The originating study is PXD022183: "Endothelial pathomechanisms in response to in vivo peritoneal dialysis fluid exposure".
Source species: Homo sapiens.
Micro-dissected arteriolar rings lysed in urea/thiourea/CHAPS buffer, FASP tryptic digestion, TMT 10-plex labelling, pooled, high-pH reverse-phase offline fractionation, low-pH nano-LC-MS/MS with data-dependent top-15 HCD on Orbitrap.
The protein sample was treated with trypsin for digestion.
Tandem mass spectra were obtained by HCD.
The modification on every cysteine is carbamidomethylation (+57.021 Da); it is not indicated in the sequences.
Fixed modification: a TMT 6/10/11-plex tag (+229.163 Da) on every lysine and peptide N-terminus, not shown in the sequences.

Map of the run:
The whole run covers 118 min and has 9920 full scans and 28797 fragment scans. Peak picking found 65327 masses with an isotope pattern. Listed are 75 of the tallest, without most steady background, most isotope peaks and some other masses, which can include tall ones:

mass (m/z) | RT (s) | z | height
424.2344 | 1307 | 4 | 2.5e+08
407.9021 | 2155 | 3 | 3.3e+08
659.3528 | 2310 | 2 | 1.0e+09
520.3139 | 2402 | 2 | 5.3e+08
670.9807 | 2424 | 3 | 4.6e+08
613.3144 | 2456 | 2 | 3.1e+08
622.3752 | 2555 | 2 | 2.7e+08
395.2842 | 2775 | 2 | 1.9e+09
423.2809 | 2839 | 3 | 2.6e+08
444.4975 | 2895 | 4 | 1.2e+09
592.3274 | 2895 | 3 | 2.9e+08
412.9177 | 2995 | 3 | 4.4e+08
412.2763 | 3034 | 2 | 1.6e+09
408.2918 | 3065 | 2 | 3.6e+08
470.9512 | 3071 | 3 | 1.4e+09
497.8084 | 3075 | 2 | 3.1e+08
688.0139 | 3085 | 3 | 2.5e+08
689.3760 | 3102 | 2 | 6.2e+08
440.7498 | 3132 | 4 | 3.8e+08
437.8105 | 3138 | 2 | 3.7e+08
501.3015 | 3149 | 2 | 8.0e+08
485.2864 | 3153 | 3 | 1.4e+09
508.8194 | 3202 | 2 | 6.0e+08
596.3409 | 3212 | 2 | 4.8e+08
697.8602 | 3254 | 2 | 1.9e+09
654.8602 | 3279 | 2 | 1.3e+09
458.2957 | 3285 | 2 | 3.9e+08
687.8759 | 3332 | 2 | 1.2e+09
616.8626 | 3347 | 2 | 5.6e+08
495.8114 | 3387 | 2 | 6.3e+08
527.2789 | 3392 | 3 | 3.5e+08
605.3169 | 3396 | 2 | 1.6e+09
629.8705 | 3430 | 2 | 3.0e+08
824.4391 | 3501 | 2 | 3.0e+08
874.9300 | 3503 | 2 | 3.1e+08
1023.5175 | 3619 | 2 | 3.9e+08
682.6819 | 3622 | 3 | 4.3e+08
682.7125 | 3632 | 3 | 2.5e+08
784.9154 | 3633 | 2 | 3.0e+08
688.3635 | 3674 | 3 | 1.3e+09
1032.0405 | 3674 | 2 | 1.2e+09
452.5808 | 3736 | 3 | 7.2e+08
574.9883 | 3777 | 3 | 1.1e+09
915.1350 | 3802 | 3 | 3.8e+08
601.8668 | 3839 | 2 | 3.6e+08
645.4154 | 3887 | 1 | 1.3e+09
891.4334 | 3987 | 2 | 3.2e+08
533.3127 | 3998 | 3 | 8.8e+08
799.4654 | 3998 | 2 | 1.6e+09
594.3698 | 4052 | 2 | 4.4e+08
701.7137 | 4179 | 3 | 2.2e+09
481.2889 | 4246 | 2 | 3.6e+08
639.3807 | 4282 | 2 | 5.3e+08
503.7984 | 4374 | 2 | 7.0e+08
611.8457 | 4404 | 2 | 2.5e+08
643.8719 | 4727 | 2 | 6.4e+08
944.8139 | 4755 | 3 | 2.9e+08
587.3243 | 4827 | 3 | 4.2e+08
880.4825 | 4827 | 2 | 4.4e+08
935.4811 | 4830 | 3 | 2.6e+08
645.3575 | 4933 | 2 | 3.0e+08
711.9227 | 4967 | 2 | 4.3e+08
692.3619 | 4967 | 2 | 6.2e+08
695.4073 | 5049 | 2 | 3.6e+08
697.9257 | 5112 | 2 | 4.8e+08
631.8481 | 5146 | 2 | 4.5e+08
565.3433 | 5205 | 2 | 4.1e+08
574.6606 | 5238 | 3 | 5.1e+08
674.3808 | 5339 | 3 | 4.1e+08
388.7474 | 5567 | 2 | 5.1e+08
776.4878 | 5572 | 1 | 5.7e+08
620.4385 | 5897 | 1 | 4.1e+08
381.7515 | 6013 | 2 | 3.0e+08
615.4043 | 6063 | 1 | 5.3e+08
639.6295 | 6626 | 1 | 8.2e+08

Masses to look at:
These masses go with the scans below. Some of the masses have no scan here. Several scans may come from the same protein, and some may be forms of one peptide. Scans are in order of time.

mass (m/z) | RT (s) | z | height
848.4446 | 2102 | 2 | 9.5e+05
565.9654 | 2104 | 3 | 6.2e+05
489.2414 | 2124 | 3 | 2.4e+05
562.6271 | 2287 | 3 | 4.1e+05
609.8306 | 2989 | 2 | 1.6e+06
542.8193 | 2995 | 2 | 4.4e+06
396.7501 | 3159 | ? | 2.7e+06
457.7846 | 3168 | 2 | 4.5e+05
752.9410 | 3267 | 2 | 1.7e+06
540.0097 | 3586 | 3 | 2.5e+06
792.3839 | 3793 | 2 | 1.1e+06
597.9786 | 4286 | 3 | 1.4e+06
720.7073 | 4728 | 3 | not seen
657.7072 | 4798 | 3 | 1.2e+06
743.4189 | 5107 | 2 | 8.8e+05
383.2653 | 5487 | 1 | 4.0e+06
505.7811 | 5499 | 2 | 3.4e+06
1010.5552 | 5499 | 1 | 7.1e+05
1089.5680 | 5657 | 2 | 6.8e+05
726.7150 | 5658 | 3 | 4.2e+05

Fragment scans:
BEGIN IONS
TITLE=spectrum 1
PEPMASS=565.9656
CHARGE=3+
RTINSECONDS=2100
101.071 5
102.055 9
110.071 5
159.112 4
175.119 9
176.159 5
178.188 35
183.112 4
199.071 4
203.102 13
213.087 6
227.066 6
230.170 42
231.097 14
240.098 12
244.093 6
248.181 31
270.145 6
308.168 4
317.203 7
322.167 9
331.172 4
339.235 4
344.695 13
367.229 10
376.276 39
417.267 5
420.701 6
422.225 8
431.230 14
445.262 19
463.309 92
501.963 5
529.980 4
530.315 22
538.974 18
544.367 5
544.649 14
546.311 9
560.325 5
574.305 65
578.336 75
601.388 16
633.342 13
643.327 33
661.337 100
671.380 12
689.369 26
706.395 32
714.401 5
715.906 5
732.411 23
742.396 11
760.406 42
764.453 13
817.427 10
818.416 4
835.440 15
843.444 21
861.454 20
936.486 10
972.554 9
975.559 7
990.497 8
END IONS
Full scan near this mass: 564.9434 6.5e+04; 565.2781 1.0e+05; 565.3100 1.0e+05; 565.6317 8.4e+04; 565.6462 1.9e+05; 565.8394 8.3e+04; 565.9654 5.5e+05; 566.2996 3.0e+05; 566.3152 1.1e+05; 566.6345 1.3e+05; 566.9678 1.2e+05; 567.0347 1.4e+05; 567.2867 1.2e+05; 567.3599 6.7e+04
Annotated peaks:
- 101.07: immonium Q
- 102.06: immonium E
- 203.10: internal TE-28
- 213.09: internal TE-18
- 230.17: tag ion
- 231.10: internal TE
- 244.09: internal QD
- 317.20: b1
- 344.70: y4-18(2+)
- 376.28: y1
- 417.27: a2
- 445.26: b2
- 463.31: y2
- 546.31: a3
- 560.33: y3-18
- 574.31: b3
- 578.34: y3
- 633.34: a4
- 643.33: b4-18
- 661.34: b4
- 689.37: y4-17
- 706.40: y4
- 732.41: a5
- 742.40: b5-18
- 760.41: b5
- 817.43: y5-18
- 818.42: y5-17
- 835.44: y5
- 843.44: b6-18
- 861.45: b6
- 936.49: y6
- 990.50: b7
Peptide: SQESVTEQDSK
Match probability: 0.99

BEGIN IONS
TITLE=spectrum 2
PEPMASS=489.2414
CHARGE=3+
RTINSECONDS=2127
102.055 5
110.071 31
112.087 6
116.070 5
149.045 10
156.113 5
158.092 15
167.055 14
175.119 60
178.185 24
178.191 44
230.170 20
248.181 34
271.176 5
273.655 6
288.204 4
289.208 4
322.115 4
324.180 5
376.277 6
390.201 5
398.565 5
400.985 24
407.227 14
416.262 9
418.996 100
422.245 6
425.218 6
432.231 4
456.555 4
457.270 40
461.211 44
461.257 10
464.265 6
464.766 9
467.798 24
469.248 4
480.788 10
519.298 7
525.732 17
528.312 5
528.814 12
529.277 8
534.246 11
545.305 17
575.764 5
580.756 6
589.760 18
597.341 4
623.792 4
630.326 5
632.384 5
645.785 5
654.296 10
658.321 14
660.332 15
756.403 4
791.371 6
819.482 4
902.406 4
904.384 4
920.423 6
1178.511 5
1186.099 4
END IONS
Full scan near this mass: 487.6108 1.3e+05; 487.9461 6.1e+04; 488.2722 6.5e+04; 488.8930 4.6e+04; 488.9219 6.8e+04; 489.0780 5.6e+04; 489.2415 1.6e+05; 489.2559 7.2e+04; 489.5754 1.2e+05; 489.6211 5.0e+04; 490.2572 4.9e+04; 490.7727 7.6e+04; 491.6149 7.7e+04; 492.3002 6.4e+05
Annotated peaks:
- 102.06: immonium E
- 112.09: immonium R-17
- 158.09: y1-17
- 175.12: y1
- 230.17: tag ion
- 271.18: y2-17
- 273.66: b2(2+)
- 288.20: y2
- 390.20: b1
- 416.26: y3
- 461.21: b5(2+)
- 525.73: b6(2+)
- 529.28: b2-17
- 545.31: y4
- 580.76: b7-18(2+)
- 589.76: b7(2+)
- 658.32: b3-17
- 660.33: y5
- 791.37: y6
- 902.41: y7-18
- 904.38: b5-17
- 920.42: y7
- 1178.51: b7
Peptide: CREMDEQIR
Match probability: 0.99

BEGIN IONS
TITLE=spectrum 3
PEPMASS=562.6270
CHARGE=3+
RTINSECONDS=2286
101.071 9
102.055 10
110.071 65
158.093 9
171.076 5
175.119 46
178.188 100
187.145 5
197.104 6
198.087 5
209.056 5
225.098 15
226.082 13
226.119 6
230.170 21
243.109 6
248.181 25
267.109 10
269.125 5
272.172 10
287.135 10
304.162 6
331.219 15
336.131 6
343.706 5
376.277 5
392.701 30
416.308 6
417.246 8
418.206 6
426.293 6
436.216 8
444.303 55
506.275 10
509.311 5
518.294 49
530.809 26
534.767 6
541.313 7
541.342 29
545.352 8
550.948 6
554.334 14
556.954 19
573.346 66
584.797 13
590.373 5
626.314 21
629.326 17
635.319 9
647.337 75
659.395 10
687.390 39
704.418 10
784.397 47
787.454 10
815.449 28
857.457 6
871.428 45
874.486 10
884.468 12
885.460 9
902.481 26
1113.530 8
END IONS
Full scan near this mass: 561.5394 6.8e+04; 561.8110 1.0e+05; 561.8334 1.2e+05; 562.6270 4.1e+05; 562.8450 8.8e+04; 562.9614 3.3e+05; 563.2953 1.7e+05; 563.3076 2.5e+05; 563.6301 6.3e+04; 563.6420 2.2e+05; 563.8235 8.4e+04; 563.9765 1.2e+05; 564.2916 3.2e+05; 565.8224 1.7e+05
Annotated peaks:
- 101.07: immonium Q
- 102.06: immonium E
- 110.07: immonium H
- 158.09: y1-17
- 175.12: y1
- 197.10: internal SH-28
- 225.10: internal SH
- 230.17: tag ion
- 243.11: internal NQ
- 267.11: internal HE
- 287.14: y2-17
- 304.16: y2
- 331.22: b1
- 392.70: y6(2+)
- 416.31: a2
- 417.25: y3
- 426.29: b2-18
- 436.22: y7(2+)
- 444.30: b2
- 518.29: y4
- 545.35: a3
- 556.95: precursor-17(3+)
- 573.35: b3
- 584.80: b8(2+)
- 626.31: b9-18(2+)
- 629.33: y5-18
- 635.32: b9(2+)
- 647.34: y5
- 659.40: a4
- 687.39: b4
- 784.40: y6
- 787.45: a5
- 815.45: b5
- 871.43: y7
- 874.49: a6
- 884.47: b6-18
- 885.46: b6-17
- 902.48: b6
- 1113.53: y9
Peptide: TLENQSHETLER
Match probability: 0.99

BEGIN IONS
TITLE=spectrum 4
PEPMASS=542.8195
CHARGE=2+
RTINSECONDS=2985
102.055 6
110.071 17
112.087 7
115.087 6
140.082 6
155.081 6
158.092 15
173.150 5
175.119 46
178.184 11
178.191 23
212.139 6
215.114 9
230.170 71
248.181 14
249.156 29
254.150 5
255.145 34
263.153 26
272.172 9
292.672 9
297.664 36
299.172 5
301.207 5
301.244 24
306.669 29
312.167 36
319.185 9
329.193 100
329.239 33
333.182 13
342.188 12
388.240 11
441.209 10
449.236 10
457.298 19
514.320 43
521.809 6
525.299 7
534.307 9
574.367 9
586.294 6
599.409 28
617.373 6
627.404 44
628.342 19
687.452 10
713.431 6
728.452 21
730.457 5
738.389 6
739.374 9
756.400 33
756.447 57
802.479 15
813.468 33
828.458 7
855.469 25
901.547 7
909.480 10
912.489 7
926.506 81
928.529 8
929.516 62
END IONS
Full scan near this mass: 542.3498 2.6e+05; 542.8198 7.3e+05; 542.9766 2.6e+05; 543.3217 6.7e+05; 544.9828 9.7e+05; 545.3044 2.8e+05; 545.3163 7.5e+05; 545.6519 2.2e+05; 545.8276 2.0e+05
Annotated peaks:
- 102.06: immonium E
- 112.09: immonium R-17
- 155.08: internal GP
- 158.09: y1-17
- 175.12: y1
- 230.17: tag ion
- 255.15: y2-17
- 272.17: y2
- 299.17: internal QGL
- 301.24: a1
- 312.17: y3-17
- 329.19: y3
- 329.24: b1
- 441.21: y4-17
- 457.30: b2
- 514.32: b3
- 534.31: precursor-17(2+)
- 599.41: a4
- 627.40: b4
- 628.34: y6
- 728.45: a5
- 738.39: y7-18
- 739.37: y7-17
- 756.40: y7
- 756.45: b5
- 813.47: b6
Peptide: VQGLEGPR
Match probability: 0.99

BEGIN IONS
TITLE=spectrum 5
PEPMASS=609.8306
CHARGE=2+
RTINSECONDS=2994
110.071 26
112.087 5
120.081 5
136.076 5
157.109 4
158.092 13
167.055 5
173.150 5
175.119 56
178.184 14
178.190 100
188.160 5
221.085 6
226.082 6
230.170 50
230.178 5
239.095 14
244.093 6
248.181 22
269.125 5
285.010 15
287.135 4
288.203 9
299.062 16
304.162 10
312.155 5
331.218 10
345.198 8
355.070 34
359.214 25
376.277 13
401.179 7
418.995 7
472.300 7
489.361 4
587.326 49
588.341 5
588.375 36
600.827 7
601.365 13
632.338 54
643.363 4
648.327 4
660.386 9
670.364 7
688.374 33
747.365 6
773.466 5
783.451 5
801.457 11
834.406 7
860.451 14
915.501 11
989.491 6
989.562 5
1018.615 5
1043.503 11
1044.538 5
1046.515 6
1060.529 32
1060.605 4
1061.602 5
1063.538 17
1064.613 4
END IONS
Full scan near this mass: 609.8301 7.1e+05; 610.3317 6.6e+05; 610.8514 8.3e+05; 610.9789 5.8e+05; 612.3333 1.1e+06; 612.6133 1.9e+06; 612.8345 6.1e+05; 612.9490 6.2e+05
Annotated peaks:
- 112.09: immonium R-17
- 157.11: y1-18
- 158.09: y1-17
- 175.12: y1
- 230.17: tag ion
- 287.14: y2-17
- 304.16: y2
- 331.22: a1
- 359.21: b1
- 401.18: y3-17
- 472.30: b2
- 587.33: b3
- 600.83: precursor-18(2+)
- 632.34: y5
- 670.36: b4-18
- 688.37: b4
- 747.37: y6
- 773.47: a5
- 783.45: b5-18
- 801.46: b5
- 860.45: y7
- 915.50: b6
- 1044.54: b7
Peptide: EIDTLNER
Match probability: 0.99

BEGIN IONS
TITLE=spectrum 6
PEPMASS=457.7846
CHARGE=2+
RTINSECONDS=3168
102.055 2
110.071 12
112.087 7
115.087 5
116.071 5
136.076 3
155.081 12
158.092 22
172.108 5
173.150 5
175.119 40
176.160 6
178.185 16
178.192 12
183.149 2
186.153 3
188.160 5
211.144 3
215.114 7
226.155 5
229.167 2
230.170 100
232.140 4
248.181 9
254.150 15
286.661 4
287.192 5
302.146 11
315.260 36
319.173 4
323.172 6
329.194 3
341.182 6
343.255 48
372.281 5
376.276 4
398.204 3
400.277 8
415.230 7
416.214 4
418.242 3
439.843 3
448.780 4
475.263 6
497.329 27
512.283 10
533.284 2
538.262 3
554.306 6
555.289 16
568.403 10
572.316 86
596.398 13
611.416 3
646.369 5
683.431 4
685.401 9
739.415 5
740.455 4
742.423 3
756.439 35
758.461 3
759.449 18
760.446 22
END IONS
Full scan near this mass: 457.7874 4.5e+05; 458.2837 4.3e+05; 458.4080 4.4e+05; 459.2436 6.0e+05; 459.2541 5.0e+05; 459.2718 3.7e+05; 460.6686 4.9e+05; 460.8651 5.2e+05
Annotated peaks:
- 112.09: immonium R-17
- 155.08: internal PG
- 158.09: y1-17
- 175.12: y1
- 215.11: y2-17
- 230.17: tag ion
- 232.14: y2
- 254.15: internal PGV
- 286.66: y6(2+)
- 302.15: y3-17
- 315.26: a1
- 319.17: y3
- 341.18: internal PGVS
- 343.26: b1
- 398.20: internal PGVSG
- 418.24: y4
- 448.78: precursor-18(2+)
- 475.26: y5
- 497.33: b3
- 554.31: y6-18
- 555.29: y6-17
- 568.40: a4
- 572.32: y6
- 596.40: b4
- 683.43: b5
- 740.46: b6
Peptide: LPGVSGR
Match probability: 0.99

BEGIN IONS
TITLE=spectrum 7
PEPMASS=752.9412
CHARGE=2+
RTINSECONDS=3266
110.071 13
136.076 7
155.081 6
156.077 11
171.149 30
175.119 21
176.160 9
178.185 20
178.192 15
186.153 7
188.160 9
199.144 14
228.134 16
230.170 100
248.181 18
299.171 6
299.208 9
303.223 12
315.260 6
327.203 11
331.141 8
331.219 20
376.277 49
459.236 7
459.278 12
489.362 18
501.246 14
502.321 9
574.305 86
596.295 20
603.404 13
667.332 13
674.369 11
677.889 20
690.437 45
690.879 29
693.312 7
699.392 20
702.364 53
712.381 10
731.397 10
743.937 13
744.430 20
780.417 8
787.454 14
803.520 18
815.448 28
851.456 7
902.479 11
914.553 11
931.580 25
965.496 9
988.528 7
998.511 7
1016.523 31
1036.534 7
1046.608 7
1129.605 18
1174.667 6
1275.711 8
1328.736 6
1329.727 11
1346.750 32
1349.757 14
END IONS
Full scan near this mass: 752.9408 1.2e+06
Annotated peaks:
- 228.13: internal NI
- 230.17: tag ion
- 303.22: a1
- 331.22: b1
- 376.28: y1
- 459.28: b2
- 489.36: y2
- 574.31: b3
- 603.40: y3
- 674.37: a4
- 690.44: y4
- 702.36: b4
- 743.94: precursor-18(2+)
- 744.43: precursor-17(2+)
- 787.45: a5
- 803.52: y5
- 815.45: b5
- 902.48: b6
- 914.55: y6-17
- 931.58: y6
- 988.53: a7
- 998.51: b7-18
- 1016.52: b7
- 1046.61: y7
- 1129.61: b8
- 1174.67: y8
Peptide: TQDQISNIK
Match probability: 0.99

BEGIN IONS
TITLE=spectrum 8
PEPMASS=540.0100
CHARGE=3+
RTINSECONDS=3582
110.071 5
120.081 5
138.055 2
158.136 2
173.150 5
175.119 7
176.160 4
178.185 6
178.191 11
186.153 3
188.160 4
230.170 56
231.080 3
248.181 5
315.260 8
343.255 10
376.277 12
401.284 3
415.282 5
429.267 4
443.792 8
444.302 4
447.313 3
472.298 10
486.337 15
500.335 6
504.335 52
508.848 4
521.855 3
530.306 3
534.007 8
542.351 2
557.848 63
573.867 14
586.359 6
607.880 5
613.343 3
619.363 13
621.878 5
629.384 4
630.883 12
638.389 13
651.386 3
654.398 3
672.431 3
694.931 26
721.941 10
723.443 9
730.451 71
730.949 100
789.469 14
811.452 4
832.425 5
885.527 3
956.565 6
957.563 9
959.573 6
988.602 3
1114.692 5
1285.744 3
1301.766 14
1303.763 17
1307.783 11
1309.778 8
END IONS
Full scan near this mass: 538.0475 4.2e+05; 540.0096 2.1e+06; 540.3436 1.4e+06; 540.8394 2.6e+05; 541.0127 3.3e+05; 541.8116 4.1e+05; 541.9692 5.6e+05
Annotated peaks:
- 230.17: tag ion
- 315.26: a1
- 343.26: b1
- 376.28: y1
- 415.28: b3(2+)
- 443.79: b4(2+)
- 444.30: a2
- 447.31: y2
- 472.30: b2
- 500.34: b5(2+)
- 504.34: y3
- 534.01: precursor-18(3+)
- 557.85: b6(2+)
- 573.87: y7(2+)
- 586.36: b7(2+)
- 619.36: y4
- 621.88: b8(2+)
- 629.38: y8-18(2+)
- 638.39: y8(2+)
- 789.47: y6
- 1114.69: b6
Peptide: LEKGLDGAK
Match probability: 0.99

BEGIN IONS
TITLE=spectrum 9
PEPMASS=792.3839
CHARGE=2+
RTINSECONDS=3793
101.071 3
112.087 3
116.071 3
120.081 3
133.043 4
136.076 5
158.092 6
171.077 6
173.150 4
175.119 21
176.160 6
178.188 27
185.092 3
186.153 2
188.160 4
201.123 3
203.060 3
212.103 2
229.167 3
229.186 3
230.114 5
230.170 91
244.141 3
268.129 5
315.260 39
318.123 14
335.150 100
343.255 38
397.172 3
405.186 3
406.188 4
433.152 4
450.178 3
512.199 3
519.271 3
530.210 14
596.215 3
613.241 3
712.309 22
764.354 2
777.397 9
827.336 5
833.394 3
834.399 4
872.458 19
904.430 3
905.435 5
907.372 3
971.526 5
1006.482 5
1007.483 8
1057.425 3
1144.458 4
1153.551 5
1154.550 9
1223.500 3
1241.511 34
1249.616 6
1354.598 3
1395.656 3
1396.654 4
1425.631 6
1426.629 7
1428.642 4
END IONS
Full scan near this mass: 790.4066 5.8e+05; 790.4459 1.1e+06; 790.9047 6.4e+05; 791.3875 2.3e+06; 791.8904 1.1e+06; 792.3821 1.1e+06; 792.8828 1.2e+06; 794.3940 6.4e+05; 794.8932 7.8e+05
Annotated peaks:
- 112.09: immonium R-17
- 133.04: immonium C(cam)
- 136.08: immonium Y
- 158.09: y1-17
- 175.12: y1
- 185.09: internal PS
- 230.17: tag ion
- 315.26: a1
- 318.12: y2-17
- 335.15: y2
- 343.26: b1
- 433.15: y3-17
- 450.18: y3
- 530.21: internal PSTED
- 596.22: y4-17
- 613.24: y4
- 712.31: y5
- 827.34: y6
- 872.46: b6
- 971.53: b7
- 1057.43: y8
- 1144.46: y9
- 1223.50: y10-18
- 1241.51: y10
- 1249.62: b9
Peptide: LPSTEDVYDCR
Match probability: 0.99

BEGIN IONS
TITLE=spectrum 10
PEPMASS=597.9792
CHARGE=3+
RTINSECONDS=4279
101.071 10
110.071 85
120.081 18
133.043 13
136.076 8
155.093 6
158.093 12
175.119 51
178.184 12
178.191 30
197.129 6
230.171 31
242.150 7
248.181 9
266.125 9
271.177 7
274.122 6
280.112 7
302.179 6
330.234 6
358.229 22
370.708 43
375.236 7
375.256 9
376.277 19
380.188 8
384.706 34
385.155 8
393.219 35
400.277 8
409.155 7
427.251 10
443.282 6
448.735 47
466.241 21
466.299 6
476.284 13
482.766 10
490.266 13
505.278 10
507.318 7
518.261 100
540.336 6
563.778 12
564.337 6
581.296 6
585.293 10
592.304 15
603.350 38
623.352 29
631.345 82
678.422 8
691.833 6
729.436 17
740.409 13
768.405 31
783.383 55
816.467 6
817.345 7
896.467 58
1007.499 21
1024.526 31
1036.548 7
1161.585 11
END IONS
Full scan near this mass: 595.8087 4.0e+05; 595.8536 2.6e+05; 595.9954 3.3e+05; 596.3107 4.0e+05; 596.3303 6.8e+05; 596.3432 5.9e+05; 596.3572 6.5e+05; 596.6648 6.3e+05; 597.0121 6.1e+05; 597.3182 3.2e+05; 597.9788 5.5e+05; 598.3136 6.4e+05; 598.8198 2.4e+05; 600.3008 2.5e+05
Annotated peaks:
- 101.07: immonium Q
- 110.07: immonium H
- 120.08: immonium F
- 133.04: immonium C(cam)
- 158.09: y1-17
- 175.12: y1
- 230.17: tag ion
- 242.15: internal QL
- 266.13: internal HQ
- 271.18: y2-17
- 274.12: internal CI
- 330.23: a1
- 358.23: b1
- 375.24: y3
- 384.71: b4(2+)
- 409.16: internal CFT
- 448.74: b5(2+)
- 476.28: y4
- 490.27: a2
- 505.28: b6(2+)
- 518.26: b2
- 581.30: y9(2+)
- 585.29: b7(2+)
- 592.30: precursor-17(3+)
- 603.35: a3
- 623.35: y5
- 631.35: b3
- 740.41: a4
- 768.41: b4
- 783.38: y6
- 896.47: b5
- 1007.50: y8-17
- 1024.53: y8
- 1161.59: y9
Peptide: QCIHQLCFTSLR
Match probability: 0.99

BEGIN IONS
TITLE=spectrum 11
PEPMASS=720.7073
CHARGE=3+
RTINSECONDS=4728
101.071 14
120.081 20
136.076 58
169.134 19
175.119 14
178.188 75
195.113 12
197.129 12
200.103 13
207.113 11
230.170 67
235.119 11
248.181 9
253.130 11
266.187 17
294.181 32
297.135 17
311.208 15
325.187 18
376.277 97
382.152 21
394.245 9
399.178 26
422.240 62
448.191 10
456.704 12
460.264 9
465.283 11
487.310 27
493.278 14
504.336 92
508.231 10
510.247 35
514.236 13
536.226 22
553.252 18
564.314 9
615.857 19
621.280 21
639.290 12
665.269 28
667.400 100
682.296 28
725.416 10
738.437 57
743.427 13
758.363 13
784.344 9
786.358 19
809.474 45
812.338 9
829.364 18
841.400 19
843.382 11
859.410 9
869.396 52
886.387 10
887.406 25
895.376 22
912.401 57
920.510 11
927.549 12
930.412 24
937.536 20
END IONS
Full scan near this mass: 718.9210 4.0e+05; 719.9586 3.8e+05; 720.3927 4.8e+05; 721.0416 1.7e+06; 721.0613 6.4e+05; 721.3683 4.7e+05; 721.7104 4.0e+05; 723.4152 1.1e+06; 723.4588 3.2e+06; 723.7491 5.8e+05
Annotated peaks: no ion series assigned
Peptide: unknown

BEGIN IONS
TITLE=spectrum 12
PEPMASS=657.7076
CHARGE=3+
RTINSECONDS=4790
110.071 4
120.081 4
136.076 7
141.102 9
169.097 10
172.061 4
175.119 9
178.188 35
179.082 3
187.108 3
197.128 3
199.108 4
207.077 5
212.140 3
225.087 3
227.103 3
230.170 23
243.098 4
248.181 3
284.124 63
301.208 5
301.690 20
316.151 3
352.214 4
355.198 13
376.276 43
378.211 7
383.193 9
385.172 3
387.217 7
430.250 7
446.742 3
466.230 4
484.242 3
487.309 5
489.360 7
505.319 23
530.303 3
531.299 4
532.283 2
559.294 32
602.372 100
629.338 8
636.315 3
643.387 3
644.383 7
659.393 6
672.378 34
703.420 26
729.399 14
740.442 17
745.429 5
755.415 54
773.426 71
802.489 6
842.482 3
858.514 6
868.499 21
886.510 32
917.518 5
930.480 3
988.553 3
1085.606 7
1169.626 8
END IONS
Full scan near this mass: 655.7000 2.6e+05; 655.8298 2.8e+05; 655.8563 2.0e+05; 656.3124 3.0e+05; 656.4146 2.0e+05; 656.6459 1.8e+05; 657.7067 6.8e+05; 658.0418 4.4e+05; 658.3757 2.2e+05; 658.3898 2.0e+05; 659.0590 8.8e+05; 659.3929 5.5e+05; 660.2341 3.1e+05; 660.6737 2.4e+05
Annotated peaks:
- 141.10: internal PA-28
- 169.10: internal PA
- 199.11: internal TP
- 227.10: internal PE
- 230.17: tag ion
- 284.12: internal PAD
- 301.21: b1
- 301.69: y3(2+)
- 316.15: internal DVT
- 352.21: y4(2+)
- 376.28: y1
- 383.19: internal PADV
- 430.25: b2
- 484.24: internal PADVT
- 487.31: y2-18
- 505.32: y2
- 531.30: a3
- 559.29: b3
- 602.37: y3
- 644.38: a4
- 672.38: b4
- 703.42: y4
- 745.43: a5
- 755.42: b5-18
- 773.43: b5
- 802.49: y5
- 858.51: a6
- 868.50: b6-18
- 886.51: b6
- 917.52: y6
- 988.55: y7
- 1085.61: y8
- 1169.63: b9
Peptide: AEEITIPADVTPEK
Match probability: 0.99

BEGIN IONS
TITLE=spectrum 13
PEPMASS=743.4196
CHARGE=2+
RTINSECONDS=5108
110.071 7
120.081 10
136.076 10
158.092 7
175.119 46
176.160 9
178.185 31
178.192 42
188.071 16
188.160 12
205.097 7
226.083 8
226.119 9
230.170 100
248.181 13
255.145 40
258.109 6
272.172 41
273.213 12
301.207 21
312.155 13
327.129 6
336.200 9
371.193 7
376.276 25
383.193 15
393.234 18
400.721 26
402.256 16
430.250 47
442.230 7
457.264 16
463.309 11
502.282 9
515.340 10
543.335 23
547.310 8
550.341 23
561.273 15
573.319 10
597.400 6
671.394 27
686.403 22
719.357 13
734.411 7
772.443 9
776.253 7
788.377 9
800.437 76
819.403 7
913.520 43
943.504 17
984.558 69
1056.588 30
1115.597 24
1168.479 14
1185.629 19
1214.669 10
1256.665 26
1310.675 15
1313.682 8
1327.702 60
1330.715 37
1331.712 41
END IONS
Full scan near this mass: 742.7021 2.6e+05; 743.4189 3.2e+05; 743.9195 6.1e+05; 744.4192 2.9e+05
Annotated peaks:
- 158.09: y1-17
- 175.12: y1
- 230.17: tag ion
- 255.15: y2-17
- 258.11: internal QE
- 272.17: y2
- 273.21: a1
- 301.21: b1
- 371.19: internal EIQ
- 402.26: a2
- 430.25: b2
- 442.23: internal QELA
- 502.28: y4
- 515.34: a3
- 543.34: b3
- 573.32: y5
- 671.39: b4
- 686.40: y6
- 734.41: precursor-18(2+)
- 772.44: a5
- 800.44: b5
- 913.52: b6
- 943.50: y8
- 984.56: b7
- 1056.59: y9
- 1115.60: b8
- 1185.63: y10
- 1214.67: b9
Peptide: AEIQELAMVPR
Match probability: 0.99

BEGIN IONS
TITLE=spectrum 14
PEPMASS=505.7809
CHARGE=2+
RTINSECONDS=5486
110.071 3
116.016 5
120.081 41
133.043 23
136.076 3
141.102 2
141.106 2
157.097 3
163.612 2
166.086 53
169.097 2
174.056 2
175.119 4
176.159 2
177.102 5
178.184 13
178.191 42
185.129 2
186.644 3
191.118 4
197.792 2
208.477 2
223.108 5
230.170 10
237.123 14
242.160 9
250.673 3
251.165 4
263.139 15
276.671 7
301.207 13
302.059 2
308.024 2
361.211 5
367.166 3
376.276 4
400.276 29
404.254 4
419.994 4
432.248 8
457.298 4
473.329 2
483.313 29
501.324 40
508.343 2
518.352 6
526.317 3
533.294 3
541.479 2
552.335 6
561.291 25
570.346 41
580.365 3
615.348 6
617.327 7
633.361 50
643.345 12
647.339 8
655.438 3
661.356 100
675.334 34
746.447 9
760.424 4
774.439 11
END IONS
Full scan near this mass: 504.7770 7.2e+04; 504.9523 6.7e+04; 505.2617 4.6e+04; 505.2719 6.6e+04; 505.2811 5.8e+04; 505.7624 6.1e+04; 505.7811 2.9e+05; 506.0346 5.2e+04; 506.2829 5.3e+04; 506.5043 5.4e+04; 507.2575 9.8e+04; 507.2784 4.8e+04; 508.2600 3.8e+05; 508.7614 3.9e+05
Annotated peaks:
- 120.08: immonium F
- 133.04: immonium C(cam)
- 166.09: y1
- 185.13: internal IA
- 230.17: tag ion
- 237.12: y2
- 301.21: b1
- 400.28: b2
- 473.33: a3
- 483.31: b3-18
- 501.32: b3
- 633.36: a4
- 643.35: b4-18
- 661.36: b4
- 746.45: a5
- 774.44: b5
Peptide: AVTCIAF
Match probability: 0.98

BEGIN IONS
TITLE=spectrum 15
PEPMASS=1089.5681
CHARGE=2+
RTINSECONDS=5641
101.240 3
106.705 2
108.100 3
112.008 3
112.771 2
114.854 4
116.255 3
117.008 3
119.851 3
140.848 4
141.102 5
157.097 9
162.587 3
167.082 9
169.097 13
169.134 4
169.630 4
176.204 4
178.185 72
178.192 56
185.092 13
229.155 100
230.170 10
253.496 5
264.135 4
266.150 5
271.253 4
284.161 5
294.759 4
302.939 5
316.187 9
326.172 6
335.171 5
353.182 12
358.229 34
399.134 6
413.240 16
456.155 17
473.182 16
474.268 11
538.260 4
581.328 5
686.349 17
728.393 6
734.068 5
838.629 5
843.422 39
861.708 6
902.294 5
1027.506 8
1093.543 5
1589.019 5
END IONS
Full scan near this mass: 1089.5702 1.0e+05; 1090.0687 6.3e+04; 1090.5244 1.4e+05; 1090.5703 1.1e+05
Annotated peaks:
- 229.16: y2
- 230.17: tag ion
- 266.15: internal PAP
- 284.16: internal SPV
- 316.19: y3
- 353.18: internal PAPS
- 358.23: b1
- 413.24: y4
- 581.33: y6
- 728.39: b4
- 843.42: b5
- 1027.51: b7
Peptide: QPSWDPSPVSSTVPAPSPL
Match probability: 0.90

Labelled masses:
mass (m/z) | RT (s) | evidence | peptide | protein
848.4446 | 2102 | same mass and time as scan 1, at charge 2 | SQESVTEQDSK | Immunoglobulin kappa light chain (P0DOX7) (or a close relative)
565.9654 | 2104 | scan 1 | SQESVTEQDSK | Immunoglobulin kappa light chain (P0DOX7) (or a close relative)
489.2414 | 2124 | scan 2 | CREMDEQIR | TPM3 (or a close relative)
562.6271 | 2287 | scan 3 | TLENQSHETLER | NES
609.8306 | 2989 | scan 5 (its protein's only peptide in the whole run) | EIDTLNER | WDR37 (rests on one peptide)
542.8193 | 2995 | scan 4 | VQGLEGPR | NES
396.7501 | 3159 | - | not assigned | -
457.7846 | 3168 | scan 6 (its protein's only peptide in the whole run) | LPGVSGR | TRIM65 (rests on one peptide)
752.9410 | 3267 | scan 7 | TQDQISNIK | LASP1
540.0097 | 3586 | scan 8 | LEKGLDGAK | DCD, a contaminant
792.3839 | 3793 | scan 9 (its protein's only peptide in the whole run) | LPSTEDVYDCR | HLA-DRA (rests on one peptide)
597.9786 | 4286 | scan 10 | QCIHQLCFTSLR | MFAP5
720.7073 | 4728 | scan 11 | not assigned | -
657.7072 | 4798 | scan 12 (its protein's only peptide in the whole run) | AEEITIPADVTPEK | RHOT2 (rests on one peptide)
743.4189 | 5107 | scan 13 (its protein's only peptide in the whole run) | AEIQELAMVPR | POLR2A (rests on one peptide)
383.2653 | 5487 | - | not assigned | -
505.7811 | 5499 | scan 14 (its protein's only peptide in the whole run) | AVTCIAF | EML1 (rests on one peptide)
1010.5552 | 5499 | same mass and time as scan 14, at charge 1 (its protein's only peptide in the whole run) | AVTCIAF | EML1 (rests on one peptide)
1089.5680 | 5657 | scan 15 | QPSWDPSPVSSTVPAPSPL | RTN4
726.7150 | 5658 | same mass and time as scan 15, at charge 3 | QPSWDPSPVSSTVPAPSPL | RTN4

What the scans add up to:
- Scans 3 and 4: 2 peptides of Nestin (NES, P48681). These scans cover residues 559-570 and 1134-1141 of its 1621 residues.